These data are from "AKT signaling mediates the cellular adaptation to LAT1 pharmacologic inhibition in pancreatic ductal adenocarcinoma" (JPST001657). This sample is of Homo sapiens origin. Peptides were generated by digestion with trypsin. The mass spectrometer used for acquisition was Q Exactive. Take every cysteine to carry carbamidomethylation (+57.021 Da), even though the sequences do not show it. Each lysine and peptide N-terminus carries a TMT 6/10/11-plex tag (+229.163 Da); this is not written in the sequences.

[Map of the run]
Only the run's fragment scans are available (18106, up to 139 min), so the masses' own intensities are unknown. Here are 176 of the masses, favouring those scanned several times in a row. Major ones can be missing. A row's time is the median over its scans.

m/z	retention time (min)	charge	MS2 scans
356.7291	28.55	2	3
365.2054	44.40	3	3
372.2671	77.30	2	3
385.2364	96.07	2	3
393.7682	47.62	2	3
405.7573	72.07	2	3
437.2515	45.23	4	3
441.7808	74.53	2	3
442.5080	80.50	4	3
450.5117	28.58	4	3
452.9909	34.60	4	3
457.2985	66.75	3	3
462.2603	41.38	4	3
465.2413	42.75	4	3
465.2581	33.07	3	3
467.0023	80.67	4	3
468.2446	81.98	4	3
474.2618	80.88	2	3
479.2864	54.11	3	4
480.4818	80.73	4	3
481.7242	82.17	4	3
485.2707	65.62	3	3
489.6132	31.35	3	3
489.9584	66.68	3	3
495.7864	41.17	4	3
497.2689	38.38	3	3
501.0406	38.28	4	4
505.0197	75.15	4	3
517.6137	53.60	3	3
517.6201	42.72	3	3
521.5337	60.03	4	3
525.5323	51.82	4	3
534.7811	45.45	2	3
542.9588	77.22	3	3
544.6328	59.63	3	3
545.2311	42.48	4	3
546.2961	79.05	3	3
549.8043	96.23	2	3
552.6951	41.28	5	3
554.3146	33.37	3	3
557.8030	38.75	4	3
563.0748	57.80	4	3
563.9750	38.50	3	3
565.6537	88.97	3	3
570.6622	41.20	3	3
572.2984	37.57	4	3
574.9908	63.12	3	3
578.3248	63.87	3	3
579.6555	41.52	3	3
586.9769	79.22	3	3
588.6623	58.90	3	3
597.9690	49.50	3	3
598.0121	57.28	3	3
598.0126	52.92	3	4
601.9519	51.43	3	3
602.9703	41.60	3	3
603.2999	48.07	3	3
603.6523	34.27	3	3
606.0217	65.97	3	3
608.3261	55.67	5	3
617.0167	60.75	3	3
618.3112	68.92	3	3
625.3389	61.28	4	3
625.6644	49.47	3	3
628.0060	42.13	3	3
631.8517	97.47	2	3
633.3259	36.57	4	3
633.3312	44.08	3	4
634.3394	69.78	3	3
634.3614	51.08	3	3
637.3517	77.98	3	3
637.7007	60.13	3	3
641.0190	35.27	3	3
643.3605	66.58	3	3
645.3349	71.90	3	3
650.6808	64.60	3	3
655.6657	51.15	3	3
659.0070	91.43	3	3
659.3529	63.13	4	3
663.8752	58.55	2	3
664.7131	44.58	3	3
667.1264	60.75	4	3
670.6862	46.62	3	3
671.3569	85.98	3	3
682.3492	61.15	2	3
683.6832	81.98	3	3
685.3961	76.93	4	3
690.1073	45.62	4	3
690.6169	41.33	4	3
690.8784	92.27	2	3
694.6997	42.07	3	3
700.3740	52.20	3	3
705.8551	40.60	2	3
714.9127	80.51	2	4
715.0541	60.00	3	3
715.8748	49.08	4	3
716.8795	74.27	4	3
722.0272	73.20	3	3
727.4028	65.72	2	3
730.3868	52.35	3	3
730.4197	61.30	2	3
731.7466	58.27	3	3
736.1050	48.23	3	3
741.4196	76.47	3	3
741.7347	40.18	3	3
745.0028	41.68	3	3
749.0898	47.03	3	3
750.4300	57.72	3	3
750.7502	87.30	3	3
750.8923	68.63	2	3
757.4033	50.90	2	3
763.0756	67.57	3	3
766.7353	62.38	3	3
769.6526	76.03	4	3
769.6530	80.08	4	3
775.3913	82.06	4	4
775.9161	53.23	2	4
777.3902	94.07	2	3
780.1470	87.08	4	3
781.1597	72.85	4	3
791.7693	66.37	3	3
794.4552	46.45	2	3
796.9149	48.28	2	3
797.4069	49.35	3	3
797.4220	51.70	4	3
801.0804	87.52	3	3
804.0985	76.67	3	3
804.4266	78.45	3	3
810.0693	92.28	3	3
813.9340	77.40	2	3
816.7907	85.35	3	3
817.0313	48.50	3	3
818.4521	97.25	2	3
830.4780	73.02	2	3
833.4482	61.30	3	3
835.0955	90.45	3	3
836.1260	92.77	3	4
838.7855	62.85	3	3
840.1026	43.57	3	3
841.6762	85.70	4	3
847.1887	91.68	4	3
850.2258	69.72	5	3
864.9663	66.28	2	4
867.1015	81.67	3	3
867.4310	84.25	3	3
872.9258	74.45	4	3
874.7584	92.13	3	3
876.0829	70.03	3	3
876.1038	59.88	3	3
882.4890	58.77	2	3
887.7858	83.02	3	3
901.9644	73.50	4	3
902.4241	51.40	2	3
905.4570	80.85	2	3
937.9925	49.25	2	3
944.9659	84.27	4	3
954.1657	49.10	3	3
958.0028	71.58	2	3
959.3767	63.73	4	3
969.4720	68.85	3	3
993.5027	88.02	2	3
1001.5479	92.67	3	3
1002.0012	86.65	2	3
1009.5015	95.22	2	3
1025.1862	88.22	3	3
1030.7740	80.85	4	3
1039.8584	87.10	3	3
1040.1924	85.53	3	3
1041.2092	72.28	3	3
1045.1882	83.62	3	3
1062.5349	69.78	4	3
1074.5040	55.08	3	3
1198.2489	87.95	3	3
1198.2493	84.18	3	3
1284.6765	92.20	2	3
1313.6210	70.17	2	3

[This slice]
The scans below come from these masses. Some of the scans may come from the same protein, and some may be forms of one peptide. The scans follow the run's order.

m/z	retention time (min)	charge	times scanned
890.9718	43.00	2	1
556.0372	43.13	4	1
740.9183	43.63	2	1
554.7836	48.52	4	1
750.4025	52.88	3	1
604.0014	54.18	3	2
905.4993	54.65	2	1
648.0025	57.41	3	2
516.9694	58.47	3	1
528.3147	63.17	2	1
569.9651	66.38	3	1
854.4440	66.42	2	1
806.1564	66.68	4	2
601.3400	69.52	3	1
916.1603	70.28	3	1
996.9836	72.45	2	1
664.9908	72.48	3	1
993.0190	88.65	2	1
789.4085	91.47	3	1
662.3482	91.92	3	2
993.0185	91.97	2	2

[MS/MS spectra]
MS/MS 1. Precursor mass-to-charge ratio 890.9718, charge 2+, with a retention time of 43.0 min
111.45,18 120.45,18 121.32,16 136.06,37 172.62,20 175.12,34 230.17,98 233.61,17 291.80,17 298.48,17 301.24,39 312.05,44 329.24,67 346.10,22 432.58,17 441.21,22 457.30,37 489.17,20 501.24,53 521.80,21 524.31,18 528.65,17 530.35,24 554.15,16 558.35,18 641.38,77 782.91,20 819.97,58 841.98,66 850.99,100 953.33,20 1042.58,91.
Candidate sequences:
* VQTT[Phospho]PSKPGGDR (prob. 99%)
Protein: Cell division cycle protein 20 homolog (CDC20, Q12834)
Annotation: 175.12 -> y1 | 230.17 -> whole tag | 301.24 -> a1 | 329.24 -> b1 | 457.30 -> b2 | 501.24 -> y5 | 521.80 -> y8++ | 530.35 -> a3 | 558.35 -> b3 | 641.38 -> b4-H3PO4 | 841.98 -> parent-H3PO4++ | 1042.58 -> y8

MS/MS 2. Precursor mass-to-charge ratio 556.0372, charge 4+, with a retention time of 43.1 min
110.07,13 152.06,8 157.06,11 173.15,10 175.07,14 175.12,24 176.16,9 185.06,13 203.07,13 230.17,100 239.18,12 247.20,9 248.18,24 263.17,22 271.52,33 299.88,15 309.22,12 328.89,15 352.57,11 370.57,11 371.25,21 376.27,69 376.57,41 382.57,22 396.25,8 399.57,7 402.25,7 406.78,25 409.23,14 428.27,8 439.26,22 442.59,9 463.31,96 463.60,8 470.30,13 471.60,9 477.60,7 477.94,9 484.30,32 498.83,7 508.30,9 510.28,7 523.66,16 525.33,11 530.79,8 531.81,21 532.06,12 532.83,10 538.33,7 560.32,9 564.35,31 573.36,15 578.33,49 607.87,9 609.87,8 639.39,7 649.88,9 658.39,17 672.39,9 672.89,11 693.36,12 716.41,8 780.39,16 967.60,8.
Candidate sequences:
* RKS[Phospho]LSDSESDDSK (prob. 80%)
* RKSLS[Phospho]DSESDDSK (prob. 10%)
* RKSLSDS[Phospho]ESDDSK (prob. 5%)
Protein: Chromobox protein homolog 3 (CBX3, Q13185)
Annotation under the best match: 230.17 -> whole tag | 376.27 -> y1 | 406.78 -> b3-H3PO4++ | 409.23 -> b6+++ | 463.31 -> y2 | 560.32 -> y3-H2O | 564.35 -> b6-H3PO4++ | 578.33 -> y3 | 607.87 -> b7-H3PO4++ | 672.39 -> b8-H3PO4++ | 672.89 -> b8-H3PO4++ isotope | 693.36 -> y4 | 780.39 -> y5

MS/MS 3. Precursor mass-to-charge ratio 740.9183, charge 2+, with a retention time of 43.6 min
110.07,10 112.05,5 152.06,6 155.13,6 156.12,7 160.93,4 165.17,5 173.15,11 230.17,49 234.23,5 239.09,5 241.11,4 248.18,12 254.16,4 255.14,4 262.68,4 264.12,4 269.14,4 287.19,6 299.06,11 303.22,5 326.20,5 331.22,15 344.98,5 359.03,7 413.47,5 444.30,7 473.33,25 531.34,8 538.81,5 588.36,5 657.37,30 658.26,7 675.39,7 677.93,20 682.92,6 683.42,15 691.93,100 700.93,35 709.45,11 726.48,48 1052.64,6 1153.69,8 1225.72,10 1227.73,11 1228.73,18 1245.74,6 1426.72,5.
Candidate sequences:
* TLSGS[Phospho]PRPK (prob. 99%)
Protein: CDK5 and ABL1 enzyme substrate 1 (CABLES1, Q8TDN4)
Annotation: 230.17 -> whole tag | 254.16 -> int PR | 303.22 -> a1 | 331.22 -> b1 | 444.30 -> b2 | 473.33 -> y2 | 531.34 -> b3 | 588.36 -> b4 | 657.37 -> b5-H3PO4 | 691.93 -> parent-H3PO4++ | 709.45 -> y4-NH3 | 726.48 -> y4 | 1052.64 -> y8-H3PO4

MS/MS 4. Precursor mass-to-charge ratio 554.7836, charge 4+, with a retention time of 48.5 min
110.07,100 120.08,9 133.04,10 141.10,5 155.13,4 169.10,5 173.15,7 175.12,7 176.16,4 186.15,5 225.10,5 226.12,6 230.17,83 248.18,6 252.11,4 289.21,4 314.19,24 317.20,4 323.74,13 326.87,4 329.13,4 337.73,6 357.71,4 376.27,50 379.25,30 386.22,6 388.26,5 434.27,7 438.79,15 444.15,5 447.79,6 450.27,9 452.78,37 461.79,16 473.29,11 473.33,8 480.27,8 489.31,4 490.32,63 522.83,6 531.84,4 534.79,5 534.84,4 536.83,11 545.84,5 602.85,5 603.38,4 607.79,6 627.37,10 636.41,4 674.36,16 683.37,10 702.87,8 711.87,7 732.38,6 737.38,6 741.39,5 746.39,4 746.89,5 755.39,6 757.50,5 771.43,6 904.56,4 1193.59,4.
Candidate sequences:
* SKT[Phospho]FPACDGSHNK (prob. 98%)
Protein: CDGSH iron-sulfur domain-containing protein 2 (CISD2, Q8N5K1)
Annotation: 110.07 -> imm H | 120.08 -> imm F | 133.04 -> imm C(cam) | 141.10 -> int PA-CO | 169.10 -> int PA | 225.10 -> int SH | 230.17 -> whole tag | 252.11 -> int HN | 289.21 -> a1 | 314.19 -> y3++ | 317.20 -> b1 | 329.13 -> int PAC | 337.73 -> b2++ | 357.71 -> y4++ | 376.27 -> y1 | 379.25 -> b3-H3PO4++ | 386.22 -> y5++ | 444.15 -> int PACD | 452.78 -> b4-H3PO4++ | 473.29 -> y2-NH3 | 490.32 -> y2 | 536.83 -> b6-H3PO4++ | 607.79 -> y9++ | 627.37 -> y3 | 674.36 -> b8-H3PO4++ | 702.87 -> b9-H3PO4++ | 746.39 -> b10-H3PO4++ | 746.89 -> b10-H3PO4++ isotope | 757.50 -> b3-H3PO4 | 771.43 -> y5 | 904.56 -> b4-H3PO4

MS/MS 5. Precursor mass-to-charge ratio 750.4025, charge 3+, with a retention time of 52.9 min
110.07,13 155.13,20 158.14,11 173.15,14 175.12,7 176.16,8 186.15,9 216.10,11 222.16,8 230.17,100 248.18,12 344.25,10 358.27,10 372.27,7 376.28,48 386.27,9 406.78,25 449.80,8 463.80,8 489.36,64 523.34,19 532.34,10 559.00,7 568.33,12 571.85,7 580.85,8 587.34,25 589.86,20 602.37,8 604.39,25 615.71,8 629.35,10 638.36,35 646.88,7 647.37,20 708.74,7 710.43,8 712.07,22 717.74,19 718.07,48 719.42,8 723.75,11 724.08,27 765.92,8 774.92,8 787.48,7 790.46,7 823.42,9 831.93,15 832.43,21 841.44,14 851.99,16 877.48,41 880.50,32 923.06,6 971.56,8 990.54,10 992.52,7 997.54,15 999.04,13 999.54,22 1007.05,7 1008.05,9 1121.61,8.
Candidate sequences:
* RKS[Phospho]NFSNSADDIK (prob. 90%)
* RKSNFSNS[Phospho]ADDIK (prob. 10%)
Protein: Chromobox protein homolog 5 (CBX5, P45973)
Annotation under the best match: 230.17 -> whole tag | 358.27 -> a1 | 372.27 -> b2++ | 376.28 -> y1 | 386.27 -> b1 | 406.78 -> b3-H3PO4++ | 463.80 -> b4-H3PO4++ | 489.36 -> y2 | 580.85 -> b6-H3PO4++ | 604.39 -> y3 | 717.74 -> parent-H3PO4+++ | 719.42 -> y4 | 790.46 -> y5 | 823.42 -> b10++ | 831.93 -> b11-H3PO4++ | 832.43 -> b11-H3PO4++ isotope | 877.48 -> y6

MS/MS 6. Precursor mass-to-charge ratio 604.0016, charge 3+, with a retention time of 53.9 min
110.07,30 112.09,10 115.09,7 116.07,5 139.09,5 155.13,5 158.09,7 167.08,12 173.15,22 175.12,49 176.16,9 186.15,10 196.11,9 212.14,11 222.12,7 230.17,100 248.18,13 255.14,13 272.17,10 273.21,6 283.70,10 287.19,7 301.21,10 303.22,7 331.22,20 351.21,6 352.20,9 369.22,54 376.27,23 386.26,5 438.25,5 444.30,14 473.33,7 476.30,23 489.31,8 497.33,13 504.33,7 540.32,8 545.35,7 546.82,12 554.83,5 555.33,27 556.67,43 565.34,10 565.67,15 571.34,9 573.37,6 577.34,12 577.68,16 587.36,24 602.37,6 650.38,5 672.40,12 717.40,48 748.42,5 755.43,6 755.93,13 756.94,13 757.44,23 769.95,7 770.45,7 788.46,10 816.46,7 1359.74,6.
Candidate sequences:
* TLTGDVKTS[Phospho]PPR (prob. 98%)
Protein: AKT-interacting protein (AKTIP, Q9H8T0)
Annotation: 112.09 -> imm R-NH3 | 158.09 -> y1-NH3 | 175.12 -> y1 | 230.17 -> whole tag | 255.14 -> y2-NH3 | 272.17 -> y2 | 303.22 -> a1 | 331.22 -> b1 | 351.21 -> y3-H2O | 352.20 -> y3-NH3 | 369.22 -> y3 | 438.25 -> y4-H3PO4 | 444.30 -> b2 | 545.35 -> b3 | 571.34 -> parent-H3PO4+++ | 587.36 -> b7++ | 602.37 -> b4 | 672.40 -> b9-H3PO4++ | 717.40 -> b5 | 816.46 -> b6

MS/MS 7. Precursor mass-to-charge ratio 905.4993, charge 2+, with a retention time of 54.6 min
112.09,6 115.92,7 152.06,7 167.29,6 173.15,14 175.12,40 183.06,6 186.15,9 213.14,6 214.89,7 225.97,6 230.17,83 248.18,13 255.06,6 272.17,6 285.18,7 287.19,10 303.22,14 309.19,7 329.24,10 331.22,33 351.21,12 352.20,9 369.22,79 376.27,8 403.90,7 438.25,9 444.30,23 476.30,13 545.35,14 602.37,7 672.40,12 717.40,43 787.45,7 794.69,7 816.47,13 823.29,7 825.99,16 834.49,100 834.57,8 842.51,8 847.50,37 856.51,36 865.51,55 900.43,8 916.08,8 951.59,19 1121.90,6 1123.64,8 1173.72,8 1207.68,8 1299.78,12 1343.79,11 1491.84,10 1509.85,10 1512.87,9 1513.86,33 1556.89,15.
Same neutral mass as scan 6, in a different charge state. The peaks in common include scan 6's b2, b3, b4, b5, b6, y1, y2 and y3.
Candidate sequences:
* TLTGDVKTS[Phospho]PPR (prob. 98%)
Protein: AKT-interacting protein (AKTIP, Q9H8T0)
Annotation: 112.09 -> imm R-NH3 | 175.12 -> y1 | 230.17 -> whole tag | 272.17 -> y2 | 303.22 -> a1 | 331.22 -> b1 | 351.21 -> y3-H2O | 352.20 -> y3-NH3 | 369.22 -> y3 | 438.25 -> y4-H3PO4 | 444.30 -> b2 | 545.35 -> b3 | 602.37 -> b4 | 672.40 -> b9-H3PO4++ | 717.40 -> b5 | 816.47 -> b6 | 856.51 -> parent-H3PO4++ | 1173.72 -> b7 | 1343.79 -> b9-H3PO4

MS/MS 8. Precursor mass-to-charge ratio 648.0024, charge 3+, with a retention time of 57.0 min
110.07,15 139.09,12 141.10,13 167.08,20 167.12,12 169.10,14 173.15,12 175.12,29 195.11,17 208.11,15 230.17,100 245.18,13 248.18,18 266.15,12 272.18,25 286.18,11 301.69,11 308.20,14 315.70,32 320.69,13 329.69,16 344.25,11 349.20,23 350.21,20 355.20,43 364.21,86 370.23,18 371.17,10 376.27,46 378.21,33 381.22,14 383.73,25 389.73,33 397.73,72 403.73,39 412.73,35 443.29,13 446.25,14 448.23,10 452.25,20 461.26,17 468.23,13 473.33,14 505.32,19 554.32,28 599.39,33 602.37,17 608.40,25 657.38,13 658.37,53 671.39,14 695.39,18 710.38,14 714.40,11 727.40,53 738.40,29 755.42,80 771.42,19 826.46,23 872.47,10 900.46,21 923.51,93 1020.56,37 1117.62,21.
Candidate sequences:
* RGQS[Phospho]SPPPAPPICLR (prob. 75%)
* RGQSS[Phospho]PPPAPPICLR (prob. 25%)
Protein: WD repeat-containing protein 62 (WDR62, O43379)
Annotation under the best match: 141.10 -> int PA-CO | 167.12 -> int PP-CO | 169.10 -> int PA | 175.12 -> y1 | 195.11 -> int PP | 230.17 -> whole tag | 266.15 -> int PPA | 286.18 -> b3++ | 308.20 -> int PPI | 320.69 -> b4-H3PO4++ | 364.21 -> b5-H3PO4++ | 371.17 -> int PIC | 378.21 -> y6++ | 412.73 -> b6-H3PO4++ | 443.29 -> b2 | 448.23 -> y3 | 461.26 -> b7-H3PO4++ | 468.23 -> int PPIC | 554.32 -> b3-NH3 | 658.37 -> y5 | 727.40 -> b5-H3PO4 | 738.40 -> y6-NH3 | 755.42 -> y6 | 826.46 -> y7 | 923.51 -> y8 | 1020.56 -> y9 | 1117.62 -> y10

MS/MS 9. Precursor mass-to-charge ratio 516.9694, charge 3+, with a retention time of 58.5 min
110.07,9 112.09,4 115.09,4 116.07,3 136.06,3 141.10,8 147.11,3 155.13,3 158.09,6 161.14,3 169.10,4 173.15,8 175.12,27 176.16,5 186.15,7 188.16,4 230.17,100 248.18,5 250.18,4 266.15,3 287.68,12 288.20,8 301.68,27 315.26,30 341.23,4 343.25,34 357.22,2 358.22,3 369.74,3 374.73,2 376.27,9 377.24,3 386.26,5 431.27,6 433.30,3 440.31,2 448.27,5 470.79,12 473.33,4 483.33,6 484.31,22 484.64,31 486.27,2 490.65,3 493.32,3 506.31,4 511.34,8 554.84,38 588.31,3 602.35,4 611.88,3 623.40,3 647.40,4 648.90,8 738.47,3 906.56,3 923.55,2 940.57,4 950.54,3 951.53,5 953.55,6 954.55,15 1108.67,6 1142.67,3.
Candidate sequences:
* IPAPKES[Phospho]LR (prob. 99%)
Protein: Kinesin-like protein KIF2C (KIF2C, Q99661)
Annotation: 112.09 -> imm R-NH3 | 158.09 -> y1-NH3 | 175.12 -> y1 | 230.17 -> whole tag | 266.15 -> int PAP | 288.20 -> y2 | 315.26 -> a1 | 343.25 -> b1 | 357.22 -> y3-H3PO4 | 440.31 -> b2 | 470.79 -> y6-H3PO4++ | 483.33 -> b5++ | 484.31 -> parent-H3PO4+++ | 484.64 -> parent-H3PO4+++ isotope | 486.27 -> y4-H3PO4 | 506.31 -> y7-H3PO4++ | 511.34 -> b3 | 554.84 -> y8-H3PO4++ | 623.40 -> int PAPK | 940.57 -> y6-H3PO4 | 1108.67 -> y8-H3PO4

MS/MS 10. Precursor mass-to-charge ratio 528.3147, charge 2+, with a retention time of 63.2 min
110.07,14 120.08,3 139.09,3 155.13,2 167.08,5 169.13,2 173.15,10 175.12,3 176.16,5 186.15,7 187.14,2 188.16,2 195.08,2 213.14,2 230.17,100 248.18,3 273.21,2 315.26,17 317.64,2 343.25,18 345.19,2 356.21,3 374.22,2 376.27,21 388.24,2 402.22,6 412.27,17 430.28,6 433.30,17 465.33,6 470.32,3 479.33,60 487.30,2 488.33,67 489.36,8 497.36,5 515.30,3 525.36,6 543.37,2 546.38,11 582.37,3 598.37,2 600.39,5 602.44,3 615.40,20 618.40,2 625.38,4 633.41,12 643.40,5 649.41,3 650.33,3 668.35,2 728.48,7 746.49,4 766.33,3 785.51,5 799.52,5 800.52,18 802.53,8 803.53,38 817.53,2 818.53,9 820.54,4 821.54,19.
Candidate sequences: unidentified

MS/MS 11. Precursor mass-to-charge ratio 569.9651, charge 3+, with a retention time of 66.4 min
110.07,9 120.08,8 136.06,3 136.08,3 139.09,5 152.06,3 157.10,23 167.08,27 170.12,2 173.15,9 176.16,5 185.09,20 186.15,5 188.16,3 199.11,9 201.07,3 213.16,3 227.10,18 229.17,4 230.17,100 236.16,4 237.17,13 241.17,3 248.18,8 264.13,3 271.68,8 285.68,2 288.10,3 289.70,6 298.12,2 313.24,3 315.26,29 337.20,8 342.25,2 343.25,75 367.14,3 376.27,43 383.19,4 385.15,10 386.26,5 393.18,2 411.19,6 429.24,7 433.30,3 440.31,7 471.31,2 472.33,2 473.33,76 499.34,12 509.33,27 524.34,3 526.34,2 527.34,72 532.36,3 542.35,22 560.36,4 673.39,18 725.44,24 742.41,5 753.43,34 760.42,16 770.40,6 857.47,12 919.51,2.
Candidate sequences:
* LPSPEPSMS[Phospho]PK (prob. 99%)
Protein: Centriolar coiled-coil protein of 110 kDa (CCP110, O43303)
Annotation: 157.10 -> int PS-CO | 167.08 -> int PS-H2O | 185.09 -> int PS | 199.11 -> int PE-CO | 227.10 -> int PE | 230.17 -> whole tag | 237.17 -> y2++ | 271.68 -> y3-H3PO4++ | 315.26 -> a1 | 337.20 -> y4-H3PO4++ | 343.25 -> b1 | 376.27 -> y1 | 411.19 -> int PSPE | 429.24 -> y6-H3PO4++ | 440.31 -> b2 | 473.33 -> y2 | 499.34 -> a3 | 509.33 -> b3-H2O | 527.34 -> b3 | 542.35 -> y3-H3PO4 | 673.39 -> y4-H3PO4 | 725.44 -> a5 | 753.43 -> b5 | 760.42 -> y5-H3PO4 | 857.47 -> y6-H3PO4 | 919.51 -> b7-H2O

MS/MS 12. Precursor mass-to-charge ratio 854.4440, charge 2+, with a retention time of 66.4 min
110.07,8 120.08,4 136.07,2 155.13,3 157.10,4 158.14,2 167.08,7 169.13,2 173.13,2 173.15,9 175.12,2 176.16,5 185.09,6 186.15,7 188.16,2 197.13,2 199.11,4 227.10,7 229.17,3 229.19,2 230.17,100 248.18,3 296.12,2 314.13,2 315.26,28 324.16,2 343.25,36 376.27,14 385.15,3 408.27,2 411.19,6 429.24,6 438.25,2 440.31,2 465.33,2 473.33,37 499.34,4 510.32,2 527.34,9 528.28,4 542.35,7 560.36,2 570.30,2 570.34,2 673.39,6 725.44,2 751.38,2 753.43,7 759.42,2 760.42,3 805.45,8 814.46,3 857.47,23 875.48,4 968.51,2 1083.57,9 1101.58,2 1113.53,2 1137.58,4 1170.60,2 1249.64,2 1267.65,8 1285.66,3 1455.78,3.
Same neutral mass as scan 11, in a different charge state and at about the same time. Shared peaks include that scan's b1, b2, b3, b5, y1 and y2.
Candidate sequences:
* LPSPEPSMS[Phospho]PK (prob. 65%)
* LPSPEPS[Phospho]MSPK (prob. 30%)
Protein: Centriolar coiled-coil protein of 110 kDa (CCP110, O43303)
Annotation under the best match: 157.10 -> int PS-CO | 167.08 -> int PS-H2O | 185.09 -> int PS | 199.11 -> int PE-CO | 227.10 -> int PE | 230.17 -> whole tag | 296.12 -> int SPE-H2O | 314.13 -> int SPE | 315.26 -> a1 | 324.16 -> int PEP | 343.25 -> b1 | 376.27 -> y1 | 411.19 -> int PSPE | 429.24 -> y6-H3PO4++ | 440.31 -> b2 | 473.33 -> y2 | 499.34 -> a3 | 527.34 -> b3 | 542.35 -> y3-H3PO4 | 673.39 -> y4-H3PO4 | 725.44 -> a5 | 753.43 -> b5 | 760.42 -> y5-H3PO4 | 805.45 -> parent-H3PO4++ | 857.47 -> y6-H3PO4 | 1083.57 -> y8-H3PO4 | 1137.58 -> b9-H3PO4 | 1170.60 -> y9-H3PO4 | 1267.65 -> y10-H3PO4

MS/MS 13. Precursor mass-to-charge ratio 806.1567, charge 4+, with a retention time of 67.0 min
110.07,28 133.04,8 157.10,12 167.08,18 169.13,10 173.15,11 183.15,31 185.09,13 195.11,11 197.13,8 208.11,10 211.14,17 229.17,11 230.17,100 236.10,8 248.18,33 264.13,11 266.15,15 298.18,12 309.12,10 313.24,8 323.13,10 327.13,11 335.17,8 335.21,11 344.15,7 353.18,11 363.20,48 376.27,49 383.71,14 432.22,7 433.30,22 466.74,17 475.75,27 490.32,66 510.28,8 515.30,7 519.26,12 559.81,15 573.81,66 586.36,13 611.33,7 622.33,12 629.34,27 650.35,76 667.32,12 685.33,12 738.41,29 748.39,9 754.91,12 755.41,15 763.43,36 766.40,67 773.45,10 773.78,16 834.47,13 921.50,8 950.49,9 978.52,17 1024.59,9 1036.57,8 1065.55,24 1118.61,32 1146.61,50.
Candidate sequences:
* GGPTSHPSPVPPPASSPS[Phospho]PLSGSALCGGK (prob. 45%)
* GGPTSHPSPVPPPASS[Phospho]PSPLSGSALCGGK (prob. 45%)
* GGPTSHPSPVPPPAS[Phospho]SPSPLSGSALCGGK (prob. 10%)
Protein: Transcription initiation factor TFIID subunit 6 (TAF6, P49848)
Annotation under the best match: 110.07 -> imm H | 133.04 -> imm C(cam) | 157.10 -> int PS-CO | 167.08 -> int PS-H2O | 169.13 -> int PV-CO | 183.15 -> int PL-CO | 185.09 -> int PS | 195.11 -> int PP | 197.13 -> int PV | 211.14 -> int PL | 230.17 -> whole tag | 266.15 -> int PPA | 298.18 -> int PLS | 353.18 -> int PPAS | 363.20 -> int PPPA | 376.27 -> y1 | 383.71 -> b6++ | 433.30 -> y2 | 466.74 -> b8-H2O++ | 475.75 -> b8++ | 490.32 -> y3 | 573.81 -> b10++ | 611.33 -> b5-H2O | 622.33 -> b11++ | 629.34 -> b5 | 650.35 -> y4 | 738.41 -> a6 | 748.39 -> b6-H2O | 754.91 -> b14++ | 755.41 -> b14++ isotope | 763.43 -> y5 | 766.40 -> b6 | 834.47 -> y6 | 921.50 -> y7 | 950.49 -> b8 | 978.52 -> y8 | 1065.55 -> y9 | 1118.61 -> a10 | 1146.61 -> b10

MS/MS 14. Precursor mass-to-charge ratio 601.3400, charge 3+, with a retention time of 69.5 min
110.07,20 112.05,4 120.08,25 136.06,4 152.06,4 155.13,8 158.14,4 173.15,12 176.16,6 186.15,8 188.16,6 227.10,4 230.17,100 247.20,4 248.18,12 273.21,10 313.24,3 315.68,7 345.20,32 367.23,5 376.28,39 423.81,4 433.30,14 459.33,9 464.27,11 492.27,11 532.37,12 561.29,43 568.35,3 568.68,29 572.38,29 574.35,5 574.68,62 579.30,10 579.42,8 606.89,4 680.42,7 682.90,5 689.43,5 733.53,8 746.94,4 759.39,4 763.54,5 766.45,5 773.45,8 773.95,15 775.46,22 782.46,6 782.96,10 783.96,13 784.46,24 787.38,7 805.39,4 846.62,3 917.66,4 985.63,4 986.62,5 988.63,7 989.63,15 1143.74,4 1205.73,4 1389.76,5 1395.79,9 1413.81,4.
Candidate sequences:
* DFS[Phospho]PEALKK (prob. 99%)
Protein: Eukaryotic translation initiation factor 3 subunit H (EIF3H, O15372)
Annotation: 120.08 -> imm F | 230.17 -> whole tag | 345.20 -> b1 | 376.28 -> y1 | 423.81 -> y3++ | 459.33 -> y4++ | 464.27 -> a2 | 492.27 -> b2 | 561.29 -> b3-H3PO4 | 568.68 -> parent-H3PO4+++ | 572.38 -> y6++ | 606.89 -> y7-H3PO4++ | 680.42 -> y8-H3PO4++ | 733.53 -> y2 | 787.38 -> b5-H3PO4 | 846.62 -> y3 | 917.66 -> y4 | 1143.74 -> y6

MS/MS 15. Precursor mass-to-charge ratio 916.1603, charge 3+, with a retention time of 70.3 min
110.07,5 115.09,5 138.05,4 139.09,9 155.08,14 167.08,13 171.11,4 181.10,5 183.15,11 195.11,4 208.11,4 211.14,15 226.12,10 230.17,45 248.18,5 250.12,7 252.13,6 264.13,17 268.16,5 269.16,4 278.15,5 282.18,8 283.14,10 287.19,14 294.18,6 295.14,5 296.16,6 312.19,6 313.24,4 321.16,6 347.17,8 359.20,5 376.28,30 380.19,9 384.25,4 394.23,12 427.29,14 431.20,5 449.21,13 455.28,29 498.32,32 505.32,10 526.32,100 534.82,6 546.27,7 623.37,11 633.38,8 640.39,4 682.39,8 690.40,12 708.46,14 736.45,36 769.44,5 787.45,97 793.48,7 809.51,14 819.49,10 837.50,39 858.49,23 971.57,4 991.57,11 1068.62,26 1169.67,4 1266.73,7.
Candidate sequences:
* GPAAPLTPGPQS[Phospho]PPTPLAPGQEK (prob. 99%)
Protein: Deformed epidermal autoregulatory factor 1 homolog (DEAF1, O75398)
Annotation: 155.08 -> int PG | 183.15 -> int PL-CO | 195.11 -> int PP | 211.14 -> int PL | 226.12 -> int PQ | 230.17 -> whole tag | 252.13 -> int PGP | 278.15 -> int PPT-H2O | 282.18 -> int APL | 283.14 -> int GPQ | 287.19 -> b1 | 294.18 -> int PLT-H2O | 296.16 -> int PPT | 312.19 -> int PLT | 376.28 -> y1 | 380.19 -> int PGPQ | 384.25 -> b2 | 394.23 -> y5++ | 427.29 -> a3 | 455.28 -> b3 | 498.32 -> a4 | 505.32 -> y2 | 526.32 -> b4 | 534.82 -> y8++ | 623.37 -> b5 | 633.38 -> y3 | 682.39 -> y11++ | 690.40 -> y4 | 708.46 -> a6 | 736.45 -> b6 | 769.44 -> y5-H2O | 787.45 -> y5 | 809.51 -> a7 | 819.49 -> b7-H2O | 837.50 -> b7 | 858.49 -> y6 | 971.57 -> y7 | 991.57 -> b9 | 1068.62 -> y8 | 1169.67 -> y9 | 1266.73 -> y10

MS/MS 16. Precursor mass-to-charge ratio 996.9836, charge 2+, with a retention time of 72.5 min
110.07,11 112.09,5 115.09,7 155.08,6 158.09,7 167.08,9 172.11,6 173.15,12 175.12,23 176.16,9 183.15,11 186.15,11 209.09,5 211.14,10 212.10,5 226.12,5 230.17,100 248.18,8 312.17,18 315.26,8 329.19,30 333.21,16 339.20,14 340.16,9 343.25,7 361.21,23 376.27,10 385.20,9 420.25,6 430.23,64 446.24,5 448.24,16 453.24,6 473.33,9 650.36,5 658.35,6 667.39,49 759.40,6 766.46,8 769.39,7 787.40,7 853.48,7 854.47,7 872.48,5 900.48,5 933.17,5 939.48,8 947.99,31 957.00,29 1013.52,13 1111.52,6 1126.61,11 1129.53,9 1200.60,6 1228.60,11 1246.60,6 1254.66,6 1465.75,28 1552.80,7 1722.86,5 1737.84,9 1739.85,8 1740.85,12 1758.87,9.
Candidate sequences:
* MS[Phospho]PNQLCSVPLQPGR (prob. 99%)
Protein: a variant or close relative of Protein PAT1 homolog 1 (PATL1, Q86TB9)
Annotation: 112.09 -> imm R-NH3 | 155.08 -> int PG | 158.09 -> y1-NH3 | 175.12 -> y1 | 183.15 -> int PL-CO | 211.14 -> int PL | 212.10 -> int PN | 226.12 -> int QP | 230.17 -> whole tag | 312.17 -> y3-NH3 | 329.19 -> y3 | 333.21 -> a1 | 339.20 -> int PLQ | 340.16 -> int PNQ | 361.21 -> b1 | 430.23 -> b2-H3PO4 | 453.24 -> int PNQL | 650.36 -> y6-NH3 | 667.39 -> y6 | 766.46 -> y7 | 769.39 -> b5-H3PO4 | 853.48 -> y8 | 947.99 -> parent-H3PO4++ | 1013.52 -> y9 | 1126.61 -> y10 | 1129.53 -> b8-H3PO4 | 1228.60 -> b9-H3PO4 | 1254.66 -> y11 | 1465.75 -> y13

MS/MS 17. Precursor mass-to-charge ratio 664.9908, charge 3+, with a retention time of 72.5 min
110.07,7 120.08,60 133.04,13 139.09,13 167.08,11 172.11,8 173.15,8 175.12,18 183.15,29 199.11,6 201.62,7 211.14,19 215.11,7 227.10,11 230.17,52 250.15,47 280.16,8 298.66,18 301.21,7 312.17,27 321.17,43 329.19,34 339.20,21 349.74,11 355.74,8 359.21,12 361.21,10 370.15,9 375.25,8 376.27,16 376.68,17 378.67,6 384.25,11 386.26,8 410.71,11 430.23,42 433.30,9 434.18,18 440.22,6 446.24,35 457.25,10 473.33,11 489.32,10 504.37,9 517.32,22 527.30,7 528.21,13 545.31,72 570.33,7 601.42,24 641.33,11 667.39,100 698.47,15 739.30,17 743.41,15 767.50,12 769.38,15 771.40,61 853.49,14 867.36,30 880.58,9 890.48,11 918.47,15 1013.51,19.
Same neutral mass as scan 16, in a different charge state and at about the same time. Recurring here: scan 16's b1, y1, y3, y6, y8 and y9.
Candidate sequences:
* MS[Phospho]PNQLCSVPLQPGR (prob. 99%)
Protein: a variant or close relative of Protein PAT1 homolog 1 (PATL1, Q86TB9)
Annotation: 133.04 -> imm C(cam) | 175.12 -> y1 | 215.11 -> y2-NH3 | 230.17 -> whole tag | 312.17 -> y3-NH3 | 329.19 -> y3 | 339.20 -> int PLQ | 361.21 -> b1 | 430.23 -> b2-H3PO4 | 440.22 -> y4-NH3 | 457.25 -> y4 | 528.21 -> b2 | 570.33 -> y5 | 641.33 -> b4-H3PO4 | 667.39 -> y6 | 739.30 -> b4 | 769.38 -> b5-H3PO4 | 853.49 -> y8 | 867.36 -> b5 | 1013.51 -> y9

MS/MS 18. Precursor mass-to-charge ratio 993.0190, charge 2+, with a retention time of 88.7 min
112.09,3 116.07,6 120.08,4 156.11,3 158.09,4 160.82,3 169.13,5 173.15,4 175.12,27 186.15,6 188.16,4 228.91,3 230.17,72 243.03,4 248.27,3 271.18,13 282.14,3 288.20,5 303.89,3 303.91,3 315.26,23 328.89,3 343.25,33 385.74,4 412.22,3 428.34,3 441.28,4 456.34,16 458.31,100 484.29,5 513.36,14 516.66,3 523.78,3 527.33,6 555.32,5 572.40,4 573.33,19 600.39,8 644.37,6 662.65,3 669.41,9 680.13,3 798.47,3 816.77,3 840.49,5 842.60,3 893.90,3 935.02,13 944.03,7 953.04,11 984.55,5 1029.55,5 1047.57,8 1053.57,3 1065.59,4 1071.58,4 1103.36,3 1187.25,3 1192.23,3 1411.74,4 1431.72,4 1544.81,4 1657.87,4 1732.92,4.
Candidate sequences:
* LLGSS[Phospho]FSSGPVADGIIR (prob. 90%)
* LLGSSFS[Phospho]SGPVADGIIR (prob. 5%)
Protein: Protein sprouty homolog 2 (SPRY2, O43597)
Annotation under the best match: 112.09 -> imm R-NH3 | 120.08 -> imm F | 158.09 -> y1-NH3 | 175.12 -> y1 | 230.17 -> whole tag | 271.18 -> y2-NH3 | 288.20 -> y2 | 315.26 -> a1 | 343.25 -> b1 | 428.34 -> a2 | 441.28 -> y4-NH3 | 456.34 -> b2 | 458.31 -> y4 | 513.36 -> b3 | 555.32 -> y5-H2O | 572.40 -> a4 | 573.33 -> y5 | 600.39 -> b4 | 644.37 -> y6 | 669.41 -> b5-H3PO4 | 840.49 -> y8 | 944.03 -> parent-H3PO4++ | 984.55 -> y10 | 1047.57 -> b9-H3PO4 | 1053.57 -> y11-H2O | 1071.58 -> y11 | 1431.72 -> y15-H3PO4 | 1544.81 -> y16-H3PO4

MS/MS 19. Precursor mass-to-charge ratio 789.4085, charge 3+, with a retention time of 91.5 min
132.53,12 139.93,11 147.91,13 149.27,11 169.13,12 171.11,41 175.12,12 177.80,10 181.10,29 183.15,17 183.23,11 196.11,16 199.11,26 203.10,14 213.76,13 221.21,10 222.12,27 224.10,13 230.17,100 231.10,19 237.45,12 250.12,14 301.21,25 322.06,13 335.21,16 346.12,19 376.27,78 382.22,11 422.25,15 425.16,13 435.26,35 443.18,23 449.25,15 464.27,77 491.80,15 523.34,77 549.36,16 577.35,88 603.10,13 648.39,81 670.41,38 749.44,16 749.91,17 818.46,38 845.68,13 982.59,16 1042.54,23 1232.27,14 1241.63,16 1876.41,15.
Candidate sequences:
* AYLATS[Phospho]PIPTEDQFFK (prob. 95%)
Protein: Phosphatidate phosphatase LPIN2 (LPIN2, Q92539)
Annotation: 171.11 -> int PT-CO | 181.10 -> int PT-H2O | 199.11 -> int PT | 203.10 -> int TE-CO | 230.17 -> whole tag | 231.10 -> int TE | 301.21 -> b1 | 346.12 -> int TED | 376.27 -> y1 | 443.18 -> int PTED | 464.27 -> b2 | 523.34 -> y2 | 549.36 -> a3 | 577.35 -> b3 | 648.39 -> b4 | 670.41 -> y3 | 749.44 -> b5 | 818.46 -> b6-H3PO4 | 1042.54 -> y6

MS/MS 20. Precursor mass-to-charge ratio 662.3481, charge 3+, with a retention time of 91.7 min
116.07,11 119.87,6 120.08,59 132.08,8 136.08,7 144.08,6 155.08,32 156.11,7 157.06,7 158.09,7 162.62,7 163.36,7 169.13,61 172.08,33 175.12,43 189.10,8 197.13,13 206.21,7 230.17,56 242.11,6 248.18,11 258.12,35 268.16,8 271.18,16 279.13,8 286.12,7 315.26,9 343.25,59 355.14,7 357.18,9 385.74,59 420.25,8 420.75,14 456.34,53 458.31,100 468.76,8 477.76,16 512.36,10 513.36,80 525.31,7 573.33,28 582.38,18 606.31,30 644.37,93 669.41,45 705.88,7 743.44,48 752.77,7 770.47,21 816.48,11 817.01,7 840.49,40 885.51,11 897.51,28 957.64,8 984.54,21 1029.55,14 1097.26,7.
Same neutral mass as scan 18, in a different charge state, but 3 min later. A modification may sit on another residue here, which would move the fragments between the two sites. The peaks in common include that scan's b2, b3, y1, y4, y5, y6, y8 and y10.
Candidate sequences:
* LLGS[Phospho]SFSSGPVADGIIR (prob. 55%)
* LLGSS[Phospho]FSSGPVADGIIR (prob. 30%)
* LLGSSFS[Phospho]SGPVADGIIR (prob. 15%)
Protein: Protein sprouty homolog 2 (SPRY2, O43597)
Annotation under the best match: 120.08 -> imm F | 155.08 -> int GP | 158.09 -> y1-NH3 | 169.13 -> int PV-CO | 175.12 -> y1 | 197.13 -> int PV | 230.17 -> whole tag | 242.11 -> int SGP | 268.16 -> int PVA | 271.18 -> y2-NH3 | 315.26 -> a1 | 343.25 -> b1 | 357.18 -> int ADGI | 420.75 -> y8++ | 456.34 -> b2 | 458.31 -> y4 | 513.36 -> b3 | 573.33 -> y5 | 582.38 -> b4-H3PO4 | 644.37 -> y6 | 669.41 -> b5-H3PO4 | 743.44 -> y7 | 816.48 -> b6-H3PO4 | 840.49 -> y8 | 897.51 -> y9 | 984.54 -> y10

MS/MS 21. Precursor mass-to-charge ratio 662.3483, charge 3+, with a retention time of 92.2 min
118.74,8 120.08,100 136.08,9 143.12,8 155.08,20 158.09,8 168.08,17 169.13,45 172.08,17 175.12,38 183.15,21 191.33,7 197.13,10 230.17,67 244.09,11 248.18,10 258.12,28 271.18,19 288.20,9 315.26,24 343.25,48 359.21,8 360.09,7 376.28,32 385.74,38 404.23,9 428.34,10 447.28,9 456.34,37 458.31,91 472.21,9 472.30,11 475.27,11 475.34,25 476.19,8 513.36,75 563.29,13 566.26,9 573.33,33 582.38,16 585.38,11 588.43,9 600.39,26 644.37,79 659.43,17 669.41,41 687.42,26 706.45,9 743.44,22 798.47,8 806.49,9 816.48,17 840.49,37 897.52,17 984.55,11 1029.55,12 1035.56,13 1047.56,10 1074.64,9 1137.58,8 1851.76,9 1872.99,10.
Same neutral mass as scan 18, in a different charge state, but 4 min later. A modification may sit on another residue here, which would move the fragments between the two sites. Shared peaks include that scan's b4, y1, y2, y4, y5, y6, y8 and y10.
Candidate sequences:
* LLGSSFS[Phospho]SGPVADGIIR (prob. 85%)
* LLGSSFSS[Phospho]GPVADGIIR (prob. 10%)
Protein: Protein sprouty homolog 2 (SPRY2, O43597)
Annotation under the best match: 120.08 -> imm F | 155.08 -> int GP | 158.09 -> y1-NH3 | 169.13 -> int PV-CO | 175.12 -> y1 | 197.13 -> int PV | 230.17 -> whole tag | 244.09 -> int ADG | 271.18 -> y2-NH3 | 288.20 -> y2 | 315.26 -> a1 | 343.25 -> b1 | 428.34 -> a2 | 456.34 -> b2 | 458.31 -> y4 | 513.36 -> b3 | 573.33 -> y5 | 582.38 -> b4-H2O | 600.39 -> b4 | 644.37 -> y6 | 659.43 -> a5 | 669.41 -> b5-H2O | 687.42 -> b5 | 743.44 -> y7 | 816.48 -> b6-H2O | 840.49 -> y8 | 897.52 -> y9 | 984.55 -> y10 | 1047.56 -> b9-H3PO4

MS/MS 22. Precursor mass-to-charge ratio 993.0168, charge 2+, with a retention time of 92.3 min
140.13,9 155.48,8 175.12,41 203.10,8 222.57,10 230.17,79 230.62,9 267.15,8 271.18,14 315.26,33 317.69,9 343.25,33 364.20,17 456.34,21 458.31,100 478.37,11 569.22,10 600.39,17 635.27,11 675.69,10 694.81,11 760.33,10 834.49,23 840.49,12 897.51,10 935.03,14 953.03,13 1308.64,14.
The same neutral mass as scan 21, in a different charge state and at about the same time. A modification may sit on another residue here, which would move the fragments between the two sites. Recurring here: scan 21's b1, b2, b4, y1, y4, y8 and y9.
Candidate sequences:
* LLGSSFSS[Phospho]GPVADGIIR (prob. 70%)
* LLGSSFS[Phospho]SGPVADGIIR (prob. 25%)
Protein: Protein sprouty homolog 2 (SPRY2, O43597)
Annotation under the best match: 175.12 -> y1 | 230.17 -> whole tag | 271.18 -> y2-NH3 | 315.26 -> a1 | 343.25 -> b1 | 456.34 -> b2 | 458.31 -> y4 | 600.39 -> b4 | 834.49 -> b6 | 840.49 -> y8 | 897.51 -> y9

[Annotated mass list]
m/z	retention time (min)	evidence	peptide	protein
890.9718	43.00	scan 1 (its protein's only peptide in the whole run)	VQTT[Phospho]PSKPGGDR	CDC20 (rests on one peptide)
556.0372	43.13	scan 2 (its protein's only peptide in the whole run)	RKS[Phospho]LSDSESDDSK (site uncertain)	CBX3 (rests on one peptide)
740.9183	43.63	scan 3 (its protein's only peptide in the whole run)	TLSGS[Phospho]PRPK	CABLES1 (rests on one peptide)
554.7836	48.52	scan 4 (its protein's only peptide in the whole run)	SKT[Phospho]FPACDGSHNK	CISD2 (rests on one peptide)
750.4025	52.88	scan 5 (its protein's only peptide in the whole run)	RKS[Phospho]NFSNSADDIK (site uncertain)	CBX5 (rests on one peptide)
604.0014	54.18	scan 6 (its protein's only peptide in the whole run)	TLTGDVKTS[Phospho]PPR	AKTIP (rests on one peptide)
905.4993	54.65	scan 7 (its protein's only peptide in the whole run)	TLTGDVKTS[Phospho]PPR	AKTIP (rests on one peptide)
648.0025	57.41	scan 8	RGQS[Phospho]SPPPAPPICLR (site uncertain)	WDR62
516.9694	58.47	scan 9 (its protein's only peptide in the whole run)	IPAPKES[Phospho]LR	KIF2C (rests on one peptide)
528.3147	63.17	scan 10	unassigned	-
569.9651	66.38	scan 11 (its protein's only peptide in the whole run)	LPSPEPSMS[Phospho]PK	CCP110 (rests on one peptide)
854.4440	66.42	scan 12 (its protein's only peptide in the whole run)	LPSPEPSMS[Phospho]PK (site uncertain)	CCP110 (rests on one peptide)
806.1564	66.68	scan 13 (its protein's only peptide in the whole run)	GGPTSHPSPVPPPASSPS[Phospho]PLSGSALCGGK (site uncertain)	TAF6 (rests on one peptide)
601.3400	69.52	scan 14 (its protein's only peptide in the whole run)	DFS[Phospho]PEALKK	EIF3H (rests on one peptide)
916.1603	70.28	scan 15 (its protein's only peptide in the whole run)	GPAAPLTPGPQS[Phospho]PPTPLAPGQEK	DEAF1 (rests on one peptide)
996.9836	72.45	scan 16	MS[Phospho]PNQLCSVPLQPGR	a variant or close relative of PATL1
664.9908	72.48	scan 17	MS[Phospho]PNQLCSVPLQPGR	a variant or close relative of PATL1
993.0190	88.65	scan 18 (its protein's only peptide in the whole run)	LLGSS[Phospho]FSSGPVADGIIR (site uncertain)	SPRY2 (rests on one peptide)
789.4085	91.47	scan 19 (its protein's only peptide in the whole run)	AYLATS[Phospho]PIPTEDQFFK	LPIN2 (rests on one peptide)
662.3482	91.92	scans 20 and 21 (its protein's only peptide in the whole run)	LLGSSFS[Phospho]SGPVADGIIR (site uncertain)	SPRY2 (rests on one peptide)
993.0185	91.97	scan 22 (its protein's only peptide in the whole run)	LLGSSFSS[Phospho]GPVADGIIR (site uncertain)	SPRY2 (rests on one peptide)